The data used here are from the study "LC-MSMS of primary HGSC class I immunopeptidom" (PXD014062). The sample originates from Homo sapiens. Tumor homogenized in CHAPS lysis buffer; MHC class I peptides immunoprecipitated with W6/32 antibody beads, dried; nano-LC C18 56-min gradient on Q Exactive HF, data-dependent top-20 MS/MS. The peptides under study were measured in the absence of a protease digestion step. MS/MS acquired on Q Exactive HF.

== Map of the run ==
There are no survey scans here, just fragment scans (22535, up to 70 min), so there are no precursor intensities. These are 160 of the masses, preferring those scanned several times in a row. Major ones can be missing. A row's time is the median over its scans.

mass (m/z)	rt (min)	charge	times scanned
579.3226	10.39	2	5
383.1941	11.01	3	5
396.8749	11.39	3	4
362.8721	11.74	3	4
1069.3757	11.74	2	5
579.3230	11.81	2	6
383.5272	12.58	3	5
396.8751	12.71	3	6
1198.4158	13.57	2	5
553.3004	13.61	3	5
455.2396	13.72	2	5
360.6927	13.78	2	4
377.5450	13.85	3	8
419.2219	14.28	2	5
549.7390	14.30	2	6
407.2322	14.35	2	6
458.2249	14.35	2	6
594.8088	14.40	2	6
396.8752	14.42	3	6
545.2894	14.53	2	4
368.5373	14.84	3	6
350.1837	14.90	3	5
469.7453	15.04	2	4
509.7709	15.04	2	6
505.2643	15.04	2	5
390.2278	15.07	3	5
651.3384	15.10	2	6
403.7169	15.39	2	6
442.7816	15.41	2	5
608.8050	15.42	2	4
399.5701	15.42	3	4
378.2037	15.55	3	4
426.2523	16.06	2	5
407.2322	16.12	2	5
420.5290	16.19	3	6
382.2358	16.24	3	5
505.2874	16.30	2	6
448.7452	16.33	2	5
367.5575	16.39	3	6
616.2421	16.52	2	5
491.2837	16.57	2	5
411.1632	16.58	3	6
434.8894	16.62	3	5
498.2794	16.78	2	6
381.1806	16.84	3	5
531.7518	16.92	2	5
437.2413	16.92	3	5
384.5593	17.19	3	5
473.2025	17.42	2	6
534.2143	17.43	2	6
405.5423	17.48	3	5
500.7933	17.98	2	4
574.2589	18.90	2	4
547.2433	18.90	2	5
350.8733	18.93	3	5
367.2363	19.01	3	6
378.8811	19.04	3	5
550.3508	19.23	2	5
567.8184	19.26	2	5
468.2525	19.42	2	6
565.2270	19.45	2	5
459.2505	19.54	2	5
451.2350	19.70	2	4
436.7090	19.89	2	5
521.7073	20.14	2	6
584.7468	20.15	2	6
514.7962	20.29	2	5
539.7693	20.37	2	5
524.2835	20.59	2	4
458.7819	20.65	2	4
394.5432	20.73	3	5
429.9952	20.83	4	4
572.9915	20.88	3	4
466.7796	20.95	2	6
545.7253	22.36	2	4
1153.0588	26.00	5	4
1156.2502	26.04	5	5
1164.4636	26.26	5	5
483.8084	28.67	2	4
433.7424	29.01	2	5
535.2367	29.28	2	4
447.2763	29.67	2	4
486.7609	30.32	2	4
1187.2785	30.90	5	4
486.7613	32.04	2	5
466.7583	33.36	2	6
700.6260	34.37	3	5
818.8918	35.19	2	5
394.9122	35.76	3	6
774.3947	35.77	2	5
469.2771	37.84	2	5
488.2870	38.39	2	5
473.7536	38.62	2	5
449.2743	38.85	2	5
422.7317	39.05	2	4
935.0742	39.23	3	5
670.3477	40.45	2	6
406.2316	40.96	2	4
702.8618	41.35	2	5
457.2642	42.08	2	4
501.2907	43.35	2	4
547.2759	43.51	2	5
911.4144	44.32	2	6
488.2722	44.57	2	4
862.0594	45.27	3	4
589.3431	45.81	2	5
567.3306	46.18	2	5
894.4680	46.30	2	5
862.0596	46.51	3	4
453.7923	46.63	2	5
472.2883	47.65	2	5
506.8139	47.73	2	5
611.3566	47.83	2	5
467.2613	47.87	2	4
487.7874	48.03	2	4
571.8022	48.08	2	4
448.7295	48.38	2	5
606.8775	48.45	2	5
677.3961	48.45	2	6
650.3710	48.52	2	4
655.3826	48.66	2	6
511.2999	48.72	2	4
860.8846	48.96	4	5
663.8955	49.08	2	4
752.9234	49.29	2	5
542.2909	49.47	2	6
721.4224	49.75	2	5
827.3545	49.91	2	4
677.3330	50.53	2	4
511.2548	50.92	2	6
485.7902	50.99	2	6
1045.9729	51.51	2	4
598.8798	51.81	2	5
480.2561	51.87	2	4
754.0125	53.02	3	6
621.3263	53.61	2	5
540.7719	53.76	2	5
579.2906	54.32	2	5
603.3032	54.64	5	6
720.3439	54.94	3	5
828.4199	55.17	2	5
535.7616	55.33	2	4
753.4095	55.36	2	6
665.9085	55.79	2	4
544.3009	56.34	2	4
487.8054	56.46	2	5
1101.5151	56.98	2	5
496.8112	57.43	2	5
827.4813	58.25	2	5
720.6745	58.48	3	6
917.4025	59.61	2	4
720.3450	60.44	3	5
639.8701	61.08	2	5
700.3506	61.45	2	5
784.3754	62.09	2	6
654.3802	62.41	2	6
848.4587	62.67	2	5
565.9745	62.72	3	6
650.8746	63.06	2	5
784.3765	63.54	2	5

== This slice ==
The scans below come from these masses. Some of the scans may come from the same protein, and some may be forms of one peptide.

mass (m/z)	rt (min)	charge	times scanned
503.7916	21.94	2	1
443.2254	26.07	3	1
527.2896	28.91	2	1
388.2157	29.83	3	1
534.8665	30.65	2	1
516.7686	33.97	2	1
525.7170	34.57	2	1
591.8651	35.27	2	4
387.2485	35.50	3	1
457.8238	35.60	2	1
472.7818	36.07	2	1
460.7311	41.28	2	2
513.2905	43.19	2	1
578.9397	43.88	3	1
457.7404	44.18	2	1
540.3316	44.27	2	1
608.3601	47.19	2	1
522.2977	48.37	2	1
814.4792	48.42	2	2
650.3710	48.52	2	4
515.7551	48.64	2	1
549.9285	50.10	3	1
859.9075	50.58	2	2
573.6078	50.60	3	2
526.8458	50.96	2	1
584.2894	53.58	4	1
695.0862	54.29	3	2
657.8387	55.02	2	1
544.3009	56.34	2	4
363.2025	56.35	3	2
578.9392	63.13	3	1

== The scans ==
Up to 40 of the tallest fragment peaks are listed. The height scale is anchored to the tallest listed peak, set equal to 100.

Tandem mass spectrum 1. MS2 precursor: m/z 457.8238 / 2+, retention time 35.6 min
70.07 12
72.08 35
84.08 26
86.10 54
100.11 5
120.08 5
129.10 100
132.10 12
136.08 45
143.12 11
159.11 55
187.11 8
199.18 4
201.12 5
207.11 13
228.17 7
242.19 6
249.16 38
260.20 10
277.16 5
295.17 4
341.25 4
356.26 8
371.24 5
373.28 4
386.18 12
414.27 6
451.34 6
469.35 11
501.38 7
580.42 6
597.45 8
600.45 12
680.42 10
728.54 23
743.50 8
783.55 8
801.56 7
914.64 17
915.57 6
Assignment: SVKVKIKL
Conf.: 0.99
Annotation: 72.08: V immonium, 84.08: K-17 immonium, 86.10: L/I immonium, 132.10: y1, 159.11: a2, 187.11: b2, 242.19: y2-18, 260.20: y2, 341.25: internal VKI, 356.26: y6-17^2+, 373.28: y3, 414.27: b4, 469.35: internal KVKI, 501.38: y4, 600.45: y5, 728.54: y6, 783.55: b7, 914.64: precursor

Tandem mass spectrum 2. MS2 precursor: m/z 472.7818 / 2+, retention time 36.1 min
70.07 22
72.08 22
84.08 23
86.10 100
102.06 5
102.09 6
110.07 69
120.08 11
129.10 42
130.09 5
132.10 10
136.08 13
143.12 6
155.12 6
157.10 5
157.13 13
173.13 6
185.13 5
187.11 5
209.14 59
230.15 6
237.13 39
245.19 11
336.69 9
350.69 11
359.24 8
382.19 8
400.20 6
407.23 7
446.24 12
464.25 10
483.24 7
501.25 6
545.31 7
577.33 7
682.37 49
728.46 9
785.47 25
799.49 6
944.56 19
Assignment: HVYTKALL
Conf.: 0.99
Annotation: 72.08: V immonium, 84.08: K-17 immonium, 86.10: L/I immonium, 110.07: H immonium, 132.10: y1, 136.08: Y immonium, 157.13: internal AL-28, 185.13: internal AL, 209.14: a2, 230.15: internal TK, 237.13: b2, 245.19: y2, 350.69: b6^2+, 382.19: b3-18, 400.20: b3, 407.23: b7^2+, 464.25: internal YTKA, 483.24: b4-18, 501.25: b4, 682.37: b6-18, 944.56: precursor

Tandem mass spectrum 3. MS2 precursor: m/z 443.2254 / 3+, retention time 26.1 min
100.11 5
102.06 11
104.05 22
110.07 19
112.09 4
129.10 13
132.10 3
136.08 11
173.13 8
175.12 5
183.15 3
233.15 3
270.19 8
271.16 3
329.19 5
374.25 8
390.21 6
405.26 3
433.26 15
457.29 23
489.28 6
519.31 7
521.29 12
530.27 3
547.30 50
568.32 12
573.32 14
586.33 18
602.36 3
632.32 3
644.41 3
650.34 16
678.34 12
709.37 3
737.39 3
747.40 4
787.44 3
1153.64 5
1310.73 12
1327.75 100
Assignment: RIYNMEM(+15.99)ARK
Conf.: 0.99
Annotation: 102.06: E immonium, 104.05: M immonium, 112.09: R-17 immonium, 129.10: y1-18, 136.08: Y immonium, 270.19: b2, 374.25: y3, 405.26: a3, 433.26: b3, 457.29: y4-64, 519.31: a4, 521.29: y4, 530.27: b4-17, 547.30: b4, 586.33: y5-64, 632.32: y5-18, 678.34: b5

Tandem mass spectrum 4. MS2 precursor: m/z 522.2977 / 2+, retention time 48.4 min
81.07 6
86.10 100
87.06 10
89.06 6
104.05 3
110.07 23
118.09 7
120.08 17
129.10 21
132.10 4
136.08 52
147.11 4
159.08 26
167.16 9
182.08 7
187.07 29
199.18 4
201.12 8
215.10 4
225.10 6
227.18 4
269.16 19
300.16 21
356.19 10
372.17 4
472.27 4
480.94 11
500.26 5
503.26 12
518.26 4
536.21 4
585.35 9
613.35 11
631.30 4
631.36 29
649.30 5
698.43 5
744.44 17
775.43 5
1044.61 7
Assignment: DALLKFSHI
Conf.: 0.99
Annotation: 86.10: L/I immonium, 110.07: H immonium, 120.08: F immonium, 132.10: y1, 159.08: a2, 187.07: b2, 199.18: internal LL-28, 225.10: internal SH, 227.18: internal LL, 269.16: y2, 300.16: b3, 356.19: y3, 372.17: internal FSH, 500.26: internal KFSH, 503.26: y4, 613.35: y5-18, 631.36: y5, 744.44: y6, 775.43: b7

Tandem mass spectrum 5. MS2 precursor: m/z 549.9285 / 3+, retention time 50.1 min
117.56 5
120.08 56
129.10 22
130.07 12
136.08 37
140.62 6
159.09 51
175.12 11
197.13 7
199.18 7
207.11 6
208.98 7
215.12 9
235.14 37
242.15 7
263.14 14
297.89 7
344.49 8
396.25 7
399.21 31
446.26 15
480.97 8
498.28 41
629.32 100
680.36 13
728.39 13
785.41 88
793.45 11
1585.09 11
Assignment: QDSFAAGWGVMVSHR
Conf.: 0.90
Annotation: 120.08: F immonium, 159.09: W immonium, 175.12: y1, 399.21: y3, 498.28: y4, 629.32: y5, 728.39: y6, 785.41: y7

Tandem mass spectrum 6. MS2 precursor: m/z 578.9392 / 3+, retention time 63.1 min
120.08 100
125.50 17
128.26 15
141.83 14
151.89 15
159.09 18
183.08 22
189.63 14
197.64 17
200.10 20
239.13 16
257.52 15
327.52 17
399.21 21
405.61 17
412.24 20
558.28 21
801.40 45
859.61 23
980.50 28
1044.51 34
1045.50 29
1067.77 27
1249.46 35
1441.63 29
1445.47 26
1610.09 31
Assignment: AQDSFAAGWGVM(+15.99)VSHR
Conf.: 0.90
Annotation: 120.08: F immonium, 159.09: W immonium, 183.08: b2-17, 200.10: b2, 399.21: y3, 558.28: y10^2+, 801.40: y7, 980.50: y9-64, 1044.51: y9

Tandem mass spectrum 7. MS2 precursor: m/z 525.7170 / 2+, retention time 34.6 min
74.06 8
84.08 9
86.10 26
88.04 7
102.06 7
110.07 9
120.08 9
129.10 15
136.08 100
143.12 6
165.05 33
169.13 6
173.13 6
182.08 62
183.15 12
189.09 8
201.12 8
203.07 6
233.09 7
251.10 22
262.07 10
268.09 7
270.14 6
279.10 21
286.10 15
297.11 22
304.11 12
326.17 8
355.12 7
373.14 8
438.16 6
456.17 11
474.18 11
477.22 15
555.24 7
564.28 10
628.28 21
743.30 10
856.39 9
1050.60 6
Assignment: TSDSTVYDY
Conf.: 0.99
Annotation: 74.06: a1, 88.04: D immonium, 136.08: Y immonium, 173.13: internal TV-28, 182.08: y1, 189.09: b2, 201.12: internal TV, 203.07: internal SD, 279.10: y2-18, 286.10: b3-18, 297.11: y2, 304.11: b3, 373.14: b4-18, 474.18: b5-18

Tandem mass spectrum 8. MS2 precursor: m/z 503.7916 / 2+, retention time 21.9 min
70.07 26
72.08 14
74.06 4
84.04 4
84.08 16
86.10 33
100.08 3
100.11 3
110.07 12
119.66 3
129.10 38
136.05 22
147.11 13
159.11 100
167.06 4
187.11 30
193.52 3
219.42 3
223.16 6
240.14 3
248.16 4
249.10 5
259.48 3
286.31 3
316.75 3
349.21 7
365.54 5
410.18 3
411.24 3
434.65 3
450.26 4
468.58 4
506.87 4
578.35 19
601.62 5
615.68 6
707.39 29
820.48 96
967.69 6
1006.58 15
Assignment: SVLEKTTTK
Conf.: 0.99
Annotation: 72.08: V immonium, 74.06: T immonium, 84.04: E-18 immonium, 84.08: K-17 immonium, 86.10: L/I immonium, 129.10: y1-18, 147.11: y1, 159.11: a2, 187.11: b2, 248.16: y2, 349.21: y3, 450.26: y4, 578.35: y5, 707.39: y6, 820.48: y7, 1006.58: precursor

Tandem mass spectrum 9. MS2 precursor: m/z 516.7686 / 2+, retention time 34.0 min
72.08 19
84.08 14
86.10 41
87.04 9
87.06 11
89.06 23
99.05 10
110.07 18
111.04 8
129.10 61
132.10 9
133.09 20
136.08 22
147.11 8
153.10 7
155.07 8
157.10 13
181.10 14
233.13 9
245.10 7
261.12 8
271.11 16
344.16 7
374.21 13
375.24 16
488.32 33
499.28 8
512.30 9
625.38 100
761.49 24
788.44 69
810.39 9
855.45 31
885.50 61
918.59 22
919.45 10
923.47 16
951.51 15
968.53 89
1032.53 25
Assignment: M(+15.99)PYHIRSI
Conf.: 0.99
Annotation: 86.10: L/I immonium, 110.07: H immonium, 132.10: y1, 136.08: Y immonium, 181.10: b2-64, 233.13: internal PY-28, 245.10: b2, 261.12: internal PY, 344.16: b3-64, 375.24: y3, 488.32: y4, 625.38: y5, 788.44: y6, 885.50: y7, 1032.53: precursor

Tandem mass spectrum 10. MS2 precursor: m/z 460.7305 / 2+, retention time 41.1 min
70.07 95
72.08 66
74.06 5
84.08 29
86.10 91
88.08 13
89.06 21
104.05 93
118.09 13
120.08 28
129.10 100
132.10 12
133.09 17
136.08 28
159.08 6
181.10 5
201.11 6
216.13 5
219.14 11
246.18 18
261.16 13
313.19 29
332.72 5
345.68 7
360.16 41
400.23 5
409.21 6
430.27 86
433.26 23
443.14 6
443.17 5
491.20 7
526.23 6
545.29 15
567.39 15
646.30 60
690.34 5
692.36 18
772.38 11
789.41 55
Assignment: MPFDPSKV
Conf.: 0.99
Annotation: 70.07: P immonium, 72.08: V immonium, 84.08: K-17 immonium, 104.05: M immonium, 118.09: y1, 120.08: F immonium, 201.11: a2, 216.13: internal SK, 246.18: y2, 313.19: internal PSK, 360.16: internal PFD, 430.27: y4, 491.20: b4, 545.29: y5, 692.36: y6, 772.38: y7-17, 789.41: y7

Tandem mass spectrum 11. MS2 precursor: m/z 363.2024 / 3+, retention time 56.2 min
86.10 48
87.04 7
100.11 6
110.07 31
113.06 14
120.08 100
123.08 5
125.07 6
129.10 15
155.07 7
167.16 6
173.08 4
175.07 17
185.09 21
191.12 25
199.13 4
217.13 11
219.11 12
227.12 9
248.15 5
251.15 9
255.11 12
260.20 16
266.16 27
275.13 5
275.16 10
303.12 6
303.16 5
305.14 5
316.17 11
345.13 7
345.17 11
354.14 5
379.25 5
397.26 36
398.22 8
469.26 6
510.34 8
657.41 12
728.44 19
Assignment: DPFAFIHKI
Conf.: 0.99
Annotation: 86.10: L/I immonium, 110.07: H immonium, 120.08: F immonium, 185.09: a2, 191.12: internal FA-28, 199.13: y3^2+, 219.11: internal FA, 251.15: internal IH, 260.20: y2, 266.16: internal HK, 316.17: internal PFA, 379.25: y3-18, 397.26: y3, 398.22: internal FIH, 469.26: internal AFIH, 510.34: y4, 657.41: y5, 728.44: y6

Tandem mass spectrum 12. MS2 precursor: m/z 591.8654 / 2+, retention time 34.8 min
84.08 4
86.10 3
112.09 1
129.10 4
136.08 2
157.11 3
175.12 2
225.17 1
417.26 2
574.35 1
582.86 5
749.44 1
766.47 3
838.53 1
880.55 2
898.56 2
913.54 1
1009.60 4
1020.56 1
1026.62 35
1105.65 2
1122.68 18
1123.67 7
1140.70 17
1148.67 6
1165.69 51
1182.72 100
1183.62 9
Assignment: RLFPPLRQR
Conf.: 0.90
Next best: RFLPRPIRQ (confidence 0.05)
More than one sequence is compatible with the scan.
Annotation, taking the likeliest candidate: 86.10: L/I immonium, 112.09: R-17 immonium, 157.11: y1-18, 175.12: y1, 417.26: b3, 582.86: precursor-18^2+, 749.44: y6-17, 766.47: y6, 880.55: b7, 913.54: y7, 1009.60: y8-17, 1026.62: y8, 1182.72: precursor

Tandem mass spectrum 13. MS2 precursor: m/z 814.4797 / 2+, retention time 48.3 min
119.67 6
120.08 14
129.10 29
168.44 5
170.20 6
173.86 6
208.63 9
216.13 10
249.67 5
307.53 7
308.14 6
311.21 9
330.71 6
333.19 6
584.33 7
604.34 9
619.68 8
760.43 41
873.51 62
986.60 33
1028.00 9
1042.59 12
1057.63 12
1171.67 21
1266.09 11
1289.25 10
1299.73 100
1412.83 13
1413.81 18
Assignment: SKLGANAILGVSLAASR
Conf.: 0.99
Annotation: 216.13: b2, 311.21: b3-18, 333.19: y3, 604.34: y6, 760.43: y8, 873.51: y9, 986.60: y10, 1057.63: y11, 1171.67: y12, 1299.73: y14, 1412.83: y15

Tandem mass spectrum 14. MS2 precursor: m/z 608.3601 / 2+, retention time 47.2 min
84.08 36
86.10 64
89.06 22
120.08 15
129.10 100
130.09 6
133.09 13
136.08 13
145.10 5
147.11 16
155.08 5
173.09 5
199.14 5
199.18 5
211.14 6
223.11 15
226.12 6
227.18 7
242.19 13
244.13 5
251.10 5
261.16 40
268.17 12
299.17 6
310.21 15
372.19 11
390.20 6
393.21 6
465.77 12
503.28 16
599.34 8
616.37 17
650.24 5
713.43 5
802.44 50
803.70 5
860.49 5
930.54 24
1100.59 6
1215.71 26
Assignment: ATLKWILENK
Conf.: 0.99
Annotation: 84.08: K-17 immonium, 86.10: L/I immonium, 129.10: y1-18, 130.09: y1-17, 145.10: a2, 147.11: y1, 155.08: b2-18, 173.09: b2, 199.18: internal IL-28, 227.18: internal IL, 242.19: internal LK, 244.13: y2-17, 261.16: y2, 268.17: b3-18, 372.19: y3-18, 390.20: y3, 393.21: y6-17^2+, 465.77: y7^2+, 503.28: y4, 616.37: y5, 713.43: b6, 802.44: y6, 930.54: y7, 1215.71: precursor

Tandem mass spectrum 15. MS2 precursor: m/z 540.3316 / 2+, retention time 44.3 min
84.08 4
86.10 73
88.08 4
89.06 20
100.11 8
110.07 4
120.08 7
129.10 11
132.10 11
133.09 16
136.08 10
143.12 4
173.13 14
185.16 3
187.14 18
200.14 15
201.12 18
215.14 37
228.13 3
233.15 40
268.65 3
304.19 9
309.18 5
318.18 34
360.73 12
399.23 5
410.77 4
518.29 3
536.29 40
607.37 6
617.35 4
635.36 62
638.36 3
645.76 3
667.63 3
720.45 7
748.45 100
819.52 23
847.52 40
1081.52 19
Assignment: EIRHVLVTL
Conf.: 0.99
Annotation: 86.10: L/I immonium, 110.07: H immonium, 132.10: y1, 173.13: internal VT-28, 201.12: internal VT, 215.14: a2, 233.15: y2, 268.65: b4^2+, 309.18: b5-18^2+, 318.18: b5^2+, 399.23: b3, 518.29: b4-18, 536.29: b4, 607.37: a5, 617.35: b5-18, 635.36: b5, 720.45: a6, 748.45: b6, 819.52: y7-18, 847.52: b7

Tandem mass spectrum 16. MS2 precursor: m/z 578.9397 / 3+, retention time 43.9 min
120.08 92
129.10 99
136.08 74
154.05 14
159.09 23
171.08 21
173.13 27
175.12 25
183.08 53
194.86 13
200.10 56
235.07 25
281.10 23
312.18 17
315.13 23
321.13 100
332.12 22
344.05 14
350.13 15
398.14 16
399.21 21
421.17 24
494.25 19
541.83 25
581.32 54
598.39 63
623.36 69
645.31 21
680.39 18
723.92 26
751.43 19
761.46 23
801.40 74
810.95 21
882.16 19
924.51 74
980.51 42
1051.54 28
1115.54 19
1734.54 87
Same precursor as scan 6, but 19 min earlier. Shared peaks include scan 6's b2, y3 and y7.
Assignment: AQDSFAAGWGVM(+15.99)VSHR
Conf.: 0.99
Annotation: 120.08: F immonium, 159.09: W immonium, 175.12: y1, 183.08: b2-17, 200.10: b2, 312.18: y2, 315.13: b3, 332.12: internal DSF-18, 350.13: internal DSF, 399.21: y3, 421.17: internal DSFA, 494.25: y8^2+, 581.32: y5-64, 645.31: y5, 801.40: y7, 980.51: y9-64, 1051.54: y10-64, 1115.54: y10
Probable co-eluting peptide: SM(+15.99)YYPLQLK, 2+, precursor 579.80. Ions: 235.07: b2, 398.14: b3, 598.39: y5, 761.46: y6, 924.51: y7

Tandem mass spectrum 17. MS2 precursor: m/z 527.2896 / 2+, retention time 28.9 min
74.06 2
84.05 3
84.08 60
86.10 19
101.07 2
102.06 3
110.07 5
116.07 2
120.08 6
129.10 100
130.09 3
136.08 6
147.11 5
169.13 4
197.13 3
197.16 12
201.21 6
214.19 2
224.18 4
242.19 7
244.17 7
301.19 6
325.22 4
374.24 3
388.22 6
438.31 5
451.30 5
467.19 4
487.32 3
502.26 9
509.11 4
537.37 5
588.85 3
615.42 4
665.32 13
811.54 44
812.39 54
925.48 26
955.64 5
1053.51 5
Assignment: KIFYNSGPK
Conf.: 0.99
Annotation: 84.08: K-17 immonium, 86.10: L/I immonium, 120.08: F immonium, 129.10: y1-18, 130.09: y1-17, 136.08: Y immonium, 147.11: y1, 214.19: a2, 224.18: b2-18, 242.19: b2, 244.17: y2, 301.19: y3, 388.22: y4, 502.26: y5, 665.32: y6, 812.39: y7, 925.48: y8

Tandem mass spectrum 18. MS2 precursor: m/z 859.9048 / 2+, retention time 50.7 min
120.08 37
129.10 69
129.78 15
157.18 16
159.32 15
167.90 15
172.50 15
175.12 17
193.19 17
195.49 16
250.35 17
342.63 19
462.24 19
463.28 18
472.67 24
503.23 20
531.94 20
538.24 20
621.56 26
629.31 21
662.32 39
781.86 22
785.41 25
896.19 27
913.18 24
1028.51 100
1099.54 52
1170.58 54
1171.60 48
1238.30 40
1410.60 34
Against scan 16, the neutral mass is about 16.00 Da lighter. Shared peaks include scan 16's y1. Moved by the same mass: that scan's y5 to 629.31, y7 to 785.41, y10 to 1099.54.
Assignment: AQDSFAAGWGVMVSHR
Conf.: 0.90
Annotation: 120.08: F immonium, 175.12: y1, 629.31: y5, 785.41: y7, 1028.51: y9, 1099.54: y10, 1170.58: y11

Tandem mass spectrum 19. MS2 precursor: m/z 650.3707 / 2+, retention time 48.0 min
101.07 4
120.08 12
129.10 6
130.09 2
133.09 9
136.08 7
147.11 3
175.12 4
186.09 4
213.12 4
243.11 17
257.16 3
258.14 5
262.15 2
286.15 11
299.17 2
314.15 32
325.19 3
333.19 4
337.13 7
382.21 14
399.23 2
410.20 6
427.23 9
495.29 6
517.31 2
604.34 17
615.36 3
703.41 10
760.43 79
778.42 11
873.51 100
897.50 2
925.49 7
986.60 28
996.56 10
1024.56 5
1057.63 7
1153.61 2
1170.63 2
Against scan 13, the neutral mass is about 328.22 Da lighter. The peaks in common include that scan's y3, y6, y8, y9, y10 and y11.
Assignment: GANAILGVSLAASR
Conf.: 0.99
Annotation: 101.07: a2, 175.12: y1, 186.09: internal AN, 243.11: b3, 262.15: y2, 286.15: a4, 299.17: internal NAI, 314.15: b4, 333.19: y3, 399.23: a5, 410.20: b5-17, 427.23: b5, 517.31: y5, 604.34: y6, 703.41: y7, 760.43: y8, 873.51: y9, 986.60: y10, 1057.63: y11

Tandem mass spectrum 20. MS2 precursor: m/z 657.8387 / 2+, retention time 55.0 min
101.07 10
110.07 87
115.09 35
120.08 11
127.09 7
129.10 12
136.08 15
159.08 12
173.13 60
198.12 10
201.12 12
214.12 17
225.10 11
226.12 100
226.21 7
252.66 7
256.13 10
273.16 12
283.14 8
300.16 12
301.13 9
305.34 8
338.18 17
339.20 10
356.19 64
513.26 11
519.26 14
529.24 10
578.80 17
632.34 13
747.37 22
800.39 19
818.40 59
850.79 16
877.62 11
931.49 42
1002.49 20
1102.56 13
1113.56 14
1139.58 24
Assignment: TGPQLADLYHSL
Conf.: 0.99
Annotation: 101.07: Q immonium, 110.07: H immonium, 136.08: Y immonium, 159.08: b2, 198.12: internal PQ-28, 201.12: y2-18, 225.10: internal HS, 226.12: internal PQ, 256.13: b3, 283.14: internal GPQ, 300.16: internal LAD, 301.13: internal YH, 338.18: y3-18, 339.20: internal PQL, 356.19: y3, 519.26: y4, 529.24: internal DLYH, 578.80: y10^2+, 632.34: y5, 747.37: y6, 800.39: y7-18, 818.40: y7, 931.49: y8, 1139.58: y10-17

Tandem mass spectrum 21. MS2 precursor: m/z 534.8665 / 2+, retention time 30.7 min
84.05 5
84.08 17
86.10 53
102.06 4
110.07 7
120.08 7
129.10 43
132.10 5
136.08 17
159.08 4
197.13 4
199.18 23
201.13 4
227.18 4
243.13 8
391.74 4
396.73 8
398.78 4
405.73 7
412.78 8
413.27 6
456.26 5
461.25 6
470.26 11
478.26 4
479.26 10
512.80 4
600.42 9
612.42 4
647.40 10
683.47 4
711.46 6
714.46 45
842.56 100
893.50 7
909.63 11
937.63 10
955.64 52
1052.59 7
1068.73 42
Assignment: ILKNKRAIL
Conf.: 0.99
Annotation: 84.08: K-17 immonium, 86.10: L/I immonium, 132.10: y1, 199.18: a2, 227.18: b2, 412.78: b7^2+, 413.27: y7-17^2+, 600.42: y5, 714.46: y6, 842.56: y7, 909.63: a8, 937.63: b8, 955.64: y8, 1068.73: precursor

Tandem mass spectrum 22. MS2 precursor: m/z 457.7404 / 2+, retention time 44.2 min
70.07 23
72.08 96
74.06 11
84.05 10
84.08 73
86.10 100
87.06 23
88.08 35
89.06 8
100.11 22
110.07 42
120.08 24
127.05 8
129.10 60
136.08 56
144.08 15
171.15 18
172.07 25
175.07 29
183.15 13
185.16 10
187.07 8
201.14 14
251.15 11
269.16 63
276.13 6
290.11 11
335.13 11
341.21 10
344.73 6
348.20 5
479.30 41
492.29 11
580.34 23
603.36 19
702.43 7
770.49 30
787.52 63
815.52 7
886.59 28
Assignment: NGYTPLHI
Conf.: 0.95
Annotation: 70.07: P immonium, 74.06: T immonium, 86.10: L/I immonium, 87.06: a1, 110.07: H immonium, 136.08: Y immonium, 144.08: a2, 172.07: b2, 251.15: y2-18, 269.16: y2, 335.13: b3, 348.20: internal PLH, 479.30: y4, 580.34: y5

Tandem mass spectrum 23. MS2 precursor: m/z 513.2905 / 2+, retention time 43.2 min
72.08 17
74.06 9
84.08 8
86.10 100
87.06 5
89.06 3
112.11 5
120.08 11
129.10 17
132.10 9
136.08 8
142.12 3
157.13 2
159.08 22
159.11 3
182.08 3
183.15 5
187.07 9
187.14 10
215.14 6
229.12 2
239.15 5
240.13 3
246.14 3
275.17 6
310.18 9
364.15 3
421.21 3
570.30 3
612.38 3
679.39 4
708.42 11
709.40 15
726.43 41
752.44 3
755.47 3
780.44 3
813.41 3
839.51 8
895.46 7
Assignment: DALNRPLNI
Conf.: 0.99
Annotation: 86.10: L/I immonium, 87.06: N immonium, 132.10: y1, 159.08: a2, 187.07: b2, 229.12: y2-17, 246.14: y2, 570.30: b5, 612.38: y5, 709.40: y6-17, 726.43: y6, 752.44: a7, 780.44: b7, 839.51: y7

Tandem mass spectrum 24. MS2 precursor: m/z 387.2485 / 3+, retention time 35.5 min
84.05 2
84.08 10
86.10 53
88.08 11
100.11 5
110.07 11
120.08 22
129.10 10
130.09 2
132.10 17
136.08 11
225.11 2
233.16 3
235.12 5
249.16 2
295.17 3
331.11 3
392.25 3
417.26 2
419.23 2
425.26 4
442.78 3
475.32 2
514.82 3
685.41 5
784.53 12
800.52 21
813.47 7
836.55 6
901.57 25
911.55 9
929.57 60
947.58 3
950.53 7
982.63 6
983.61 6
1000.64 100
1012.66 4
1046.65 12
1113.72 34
Assignment: FLRVRKEVL
Conf.: 0.99
Annotation: 84.05: E-18 immonium, 84.08: K-17 immonium, 86.10: L/I immonium, 120.08: F immonium, 132.10: y1, 233.16: a2, 392.25: b6-17^2+, 417.26: b3, 514.82: b8^2+, 800.52: b6, 901.57: a7, 911.55: b7-18, 929.57: b7, 1012.66: y8
Probable co-eluting peptide: IPHQFIHRI, 3+, precursor 387.56. Ions: 425.26: y3, 685.41: y5, 813.47: y6, 950.53: y7

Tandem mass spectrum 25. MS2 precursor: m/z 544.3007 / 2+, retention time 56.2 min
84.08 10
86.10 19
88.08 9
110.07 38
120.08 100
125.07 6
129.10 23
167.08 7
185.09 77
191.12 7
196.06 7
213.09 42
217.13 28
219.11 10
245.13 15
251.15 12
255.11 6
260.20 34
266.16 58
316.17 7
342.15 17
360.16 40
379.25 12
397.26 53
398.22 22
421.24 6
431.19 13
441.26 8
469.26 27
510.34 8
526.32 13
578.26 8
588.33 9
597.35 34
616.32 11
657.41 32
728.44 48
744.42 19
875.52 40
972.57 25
Same neutral mass as scan 11, at another charge and at about the same time. Shared peaks include scan 11's y2, y3, y4, y5 and y6.
Assignment: DPFAFIHKI
Conf.: 0.99
Annotation: 84.08: K-17 immonium, 86.10: L/I immonium, 110.07: H immonium, 120.08: F immonium, 185.09: a2, 191.12: internal FA-28, 213.09: b2, 217.13: internal PF-28, 219.11: internal FA, 245.13: internal PF, 251.15: internal IH, 260.20: y2, 266.16: internal HK, 316.17: internal PFA, 342.15: b3-18, 360.16: b3, 379.25: y3-18, 397.26: y3, 398.22: internal FIH, 431.19: b4, 469.26: internal AFIH, 510.34: y4, 526.32: internal FIHK, 578.26: b5, 657.41: y5, 728.44: y6, 875.52: y7, 972.57: y8

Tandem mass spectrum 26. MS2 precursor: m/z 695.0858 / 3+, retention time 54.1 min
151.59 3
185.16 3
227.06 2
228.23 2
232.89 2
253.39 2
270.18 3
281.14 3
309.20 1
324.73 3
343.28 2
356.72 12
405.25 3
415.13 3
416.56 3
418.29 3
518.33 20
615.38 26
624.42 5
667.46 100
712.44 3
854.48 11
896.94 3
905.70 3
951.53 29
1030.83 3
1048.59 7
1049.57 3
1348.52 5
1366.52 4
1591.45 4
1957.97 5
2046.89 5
Assignment: LLPPPLLPPPPPPANARLAAA
Conf.: 0.60
Annotation: 405.25: internal LPPP, 518.33: b5, 615.38: internal PPPLLP, 854.48: y9, 951.53: y10, 1048.59: y11

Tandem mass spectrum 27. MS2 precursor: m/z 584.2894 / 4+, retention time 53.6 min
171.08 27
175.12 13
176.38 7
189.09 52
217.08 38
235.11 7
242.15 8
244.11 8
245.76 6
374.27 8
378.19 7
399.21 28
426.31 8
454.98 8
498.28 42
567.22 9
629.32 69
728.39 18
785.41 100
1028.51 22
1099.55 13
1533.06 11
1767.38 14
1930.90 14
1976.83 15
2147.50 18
Compared with scan 18, the neutral mass is about 615.33 Da heavier. Recurring here: scan 18's y1, y5, y7, y9 and y10.
Assignment: SESIKAAQDSFAAGWGVMVSHR
Conf.: 0.90
Annotation: 175.12: y1, 189.09: a2, 217.08: b2, 235.11: internal SF, 244.11: internal GW, 399.21: y3, 498.28: y4, 629.32: y5, 728.39: y6, 785.41: y7, 1028.51: y9, 1099.55: y10

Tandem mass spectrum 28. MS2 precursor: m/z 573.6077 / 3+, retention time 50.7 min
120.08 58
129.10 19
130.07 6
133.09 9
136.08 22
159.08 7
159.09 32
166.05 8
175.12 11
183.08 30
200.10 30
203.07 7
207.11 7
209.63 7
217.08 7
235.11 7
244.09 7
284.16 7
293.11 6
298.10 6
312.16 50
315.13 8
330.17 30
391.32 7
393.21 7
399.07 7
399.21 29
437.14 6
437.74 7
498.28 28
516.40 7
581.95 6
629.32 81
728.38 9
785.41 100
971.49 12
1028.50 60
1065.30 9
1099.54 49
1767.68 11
The same neutral mass as scan 18, in a different charge state and at about the same time. Shared peaks include that scan's y1, y5, y7, y9 and y10.
Assignment: AQDSFAAGWGVMVSHR
Conf.: 0.99
Annotation: 120.08: F immonium, 159.09: W immonium, 175.12: y1, 183.08: b2-17, 200.10: b2, 203.07: internal DS, 207.11: internal SF-28, 235.11: internal SF, 244.09: internal QD, 298.10: b3-17, 315.13: b3, 393.21: y7^2+, 399.21: y3, 498.28: y4, 629.32: y5, 728.38: y6, 785.41: y7, 971.49: y8, 1028.50: y9, 1099.54: y10

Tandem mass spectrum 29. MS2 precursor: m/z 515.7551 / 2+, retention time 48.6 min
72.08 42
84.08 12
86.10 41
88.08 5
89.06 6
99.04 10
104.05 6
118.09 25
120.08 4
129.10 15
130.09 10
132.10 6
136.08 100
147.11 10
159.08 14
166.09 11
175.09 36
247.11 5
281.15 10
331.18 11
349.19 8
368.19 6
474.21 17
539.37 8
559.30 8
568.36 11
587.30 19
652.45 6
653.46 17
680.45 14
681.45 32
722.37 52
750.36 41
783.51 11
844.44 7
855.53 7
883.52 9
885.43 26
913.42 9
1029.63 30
Assignment: DAMRLYYV
Conf.: 0.99
Annotation: 72.08: V immonium, 86.10: L/I immonium, 104.05: M immonium, 118.09: y1, 136.08: Y immonium, 159.08: a2, 281.15: y2, 474.21: b4, 559.30: a5, 587.30: b5, 722.37: a6, 750.36: b6, 844.44: y6, 885.43: a7, 913.42: b7

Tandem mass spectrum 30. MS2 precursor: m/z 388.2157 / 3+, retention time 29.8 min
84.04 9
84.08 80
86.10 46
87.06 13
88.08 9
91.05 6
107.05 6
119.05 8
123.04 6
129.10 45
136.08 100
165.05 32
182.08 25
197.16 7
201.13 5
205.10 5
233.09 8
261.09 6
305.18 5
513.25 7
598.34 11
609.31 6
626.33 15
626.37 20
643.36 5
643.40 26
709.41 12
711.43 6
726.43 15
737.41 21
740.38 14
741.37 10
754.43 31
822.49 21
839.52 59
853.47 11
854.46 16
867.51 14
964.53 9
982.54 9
Assignment: KLNNRQLNY
Conf.: 0.99
Annotation: 84.04: Q-17 immonium, 84.08: K-17 immonium, 86.10: L/I immonium, 87.06: N immonium, 136.08: Y immonium, 182.08: y1, 305.18: b5-17^2+, 513.25: internal NNRQ, 626.37: b5, 726.43: a6, 737.41: b6-17, 754.43: b6, 839.52: a7, 867.51: b7, 964.53: b8-17

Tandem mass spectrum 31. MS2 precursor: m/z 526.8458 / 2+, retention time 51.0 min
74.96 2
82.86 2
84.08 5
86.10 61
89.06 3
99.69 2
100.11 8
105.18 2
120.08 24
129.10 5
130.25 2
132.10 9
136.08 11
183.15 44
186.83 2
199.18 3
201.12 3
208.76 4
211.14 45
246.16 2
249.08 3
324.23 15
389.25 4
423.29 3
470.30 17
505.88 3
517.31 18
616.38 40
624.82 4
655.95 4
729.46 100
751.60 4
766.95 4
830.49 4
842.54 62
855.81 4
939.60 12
Assignment: LPLLVQRTI
Conf.: 0.99
Annotation: 86.10: L/I immonium, 132.10: y1, 183.15: a2, 211.14: b2, 324.23: b3, 389.25: y3, 470.30: y8^2+, 517.31: y4, 616.38: y5, 729.46: y6, 842.54: y7, 939.60: y8

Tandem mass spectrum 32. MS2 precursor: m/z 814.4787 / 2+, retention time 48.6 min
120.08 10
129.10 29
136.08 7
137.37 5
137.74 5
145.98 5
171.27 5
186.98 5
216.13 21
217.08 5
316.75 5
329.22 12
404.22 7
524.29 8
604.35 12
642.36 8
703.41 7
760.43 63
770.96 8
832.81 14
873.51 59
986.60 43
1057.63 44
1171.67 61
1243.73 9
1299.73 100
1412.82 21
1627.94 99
The same precursor as scan 13 and at about the same time. Recurring here: that scan's y6, y8, y9, y10, y11, y12, y14 and y15.
Assignment: SKLGANAILGVSLAASR
Conf.: 0.99
Annotation: 216.13: b2, 329.22: b3, 404.22: y4, 604.35: y6, 642.36: b7, 703.41: y7, 760.43: y8, 770.96: y16^2+, 873.51: y9, 986.60: y10, 1057.63: y11, 1171.67: y12, 1299.73: y14, 1412.82: y15, 1627.94: precursor

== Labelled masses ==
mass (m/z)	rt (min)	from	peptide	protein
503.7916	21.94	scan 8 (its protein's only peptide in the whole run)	SVLEKTTTK	SSC5D (rests on one peptide)
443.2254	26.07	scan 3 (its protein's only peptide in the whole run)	RIYNMEM(+15.99)ARK	MRPS21 (rests on one peptide)
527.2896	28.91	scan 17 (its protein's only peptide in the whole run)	KIFYNSGPK	TDRD3 (rests on one peptide)
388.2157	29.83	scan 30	KLNNRQLNY	TWF1
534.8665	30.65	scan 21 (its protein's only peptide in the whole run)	ILKNKRAIL	CENPB (rests on one peptide)
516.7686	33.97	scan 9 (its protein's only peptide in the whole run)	M(+15.99)PYHIRSI	PDGFRB (rests on one peptide)
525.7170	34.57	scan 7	TSDSTVYDY	COX7A2L
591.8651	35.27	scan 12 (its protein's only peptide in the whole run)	RLFPPLRQR	UBAC2 (rests on one peptide)
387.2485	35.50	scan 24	FLRVRKEVL	PARP4
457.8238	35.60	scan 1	SVKVKIKL	SMARCA2 (or a close relative)
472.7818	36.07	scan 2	HVYTKALL	A2M (or a close relative)
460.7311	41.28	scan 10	MPFDPSKV	FLNB
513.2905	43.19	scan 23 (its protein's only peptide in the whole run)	DALNRPLNI	TNPO2 (rests on one peptide)
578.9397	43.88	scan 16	AQDSFAAGWGVM(+15.99)VSHR	ENO1 of Saccharomyces cerevisiae, a contaminant
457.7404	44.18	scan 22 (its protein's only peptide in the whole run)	NGYTPLHI	ANK3 (or a close relative) (rests on one peptide)
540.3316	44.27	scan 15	EIRHVLVTL	MYL6
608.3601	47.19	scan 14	ATLKWILENK	GTF2I (or a close relative)
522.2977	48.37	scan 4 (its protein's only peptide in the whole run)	DALLKFSHI	TMBIM6 (rests on one peptide)
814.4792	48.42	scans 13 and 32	SKLGANAILGVSLAASR	ENO1 of Saccharomyces cerevisiae, a contaminant
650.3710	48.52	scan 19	GANAILGVSLAASR	ENO1 of Saccharomyces cerevisiae, a contaminant
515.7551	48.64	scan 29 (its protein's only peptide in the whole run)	DAMRLYYV	POLR2I (rests on one peptide)
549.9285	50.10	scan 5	QDSFAAGWGVMVSHR	ENO1 of Saccharomyces cerevisiae, a contaminant
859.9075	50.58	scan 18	AQDSFAAGWGVMVSHR	ENO1 of Saccharomyces cerevisiae, a contaminant
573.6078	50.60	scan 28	AQDSFAAGWGVMVSHR	ENO1 of Saccharomyces cerevisiae, a contaminant
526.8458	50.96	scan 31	LPLLVQRTI	TGFBR1 (or a close relative)
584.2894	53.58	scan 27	SESIKAAQDSFAAGWGVMVSHR	ENO1 of Saccharomyces cerevisiae, a contaminant
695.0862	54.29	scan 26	LLPPPLLPPPPPPANARLAAA (uncertain)	ADAMTS2, if the peptide is right
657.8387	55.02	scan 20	TGPQLADLYHSL	ENO1 of Saccharomyces cerevisiae, a contaminant
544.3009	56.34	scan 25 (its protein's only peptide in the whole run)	DPFAFIHKI	KDM5B (rests on one peptide)
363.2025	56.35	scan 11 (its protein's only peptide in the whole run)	DPFAFIHKI	KDM5B (rests on one peptide)
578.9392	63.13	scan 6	AQDSFAAGWGVM(+15.99)VSHR	ENO1 of Saccharomyces cerevisiae, a contaminant

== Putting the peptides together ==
- Scans 5, 6, 13, 16, 18, 19, 20, 27, 28 and 32: 6 peptides of Enolase 1 (ENO1, P00924, Saccharomyces cerevisiae), a common contaminant. These scans cover residues 104-120, 275-286 and 354-375 of its 437 residues.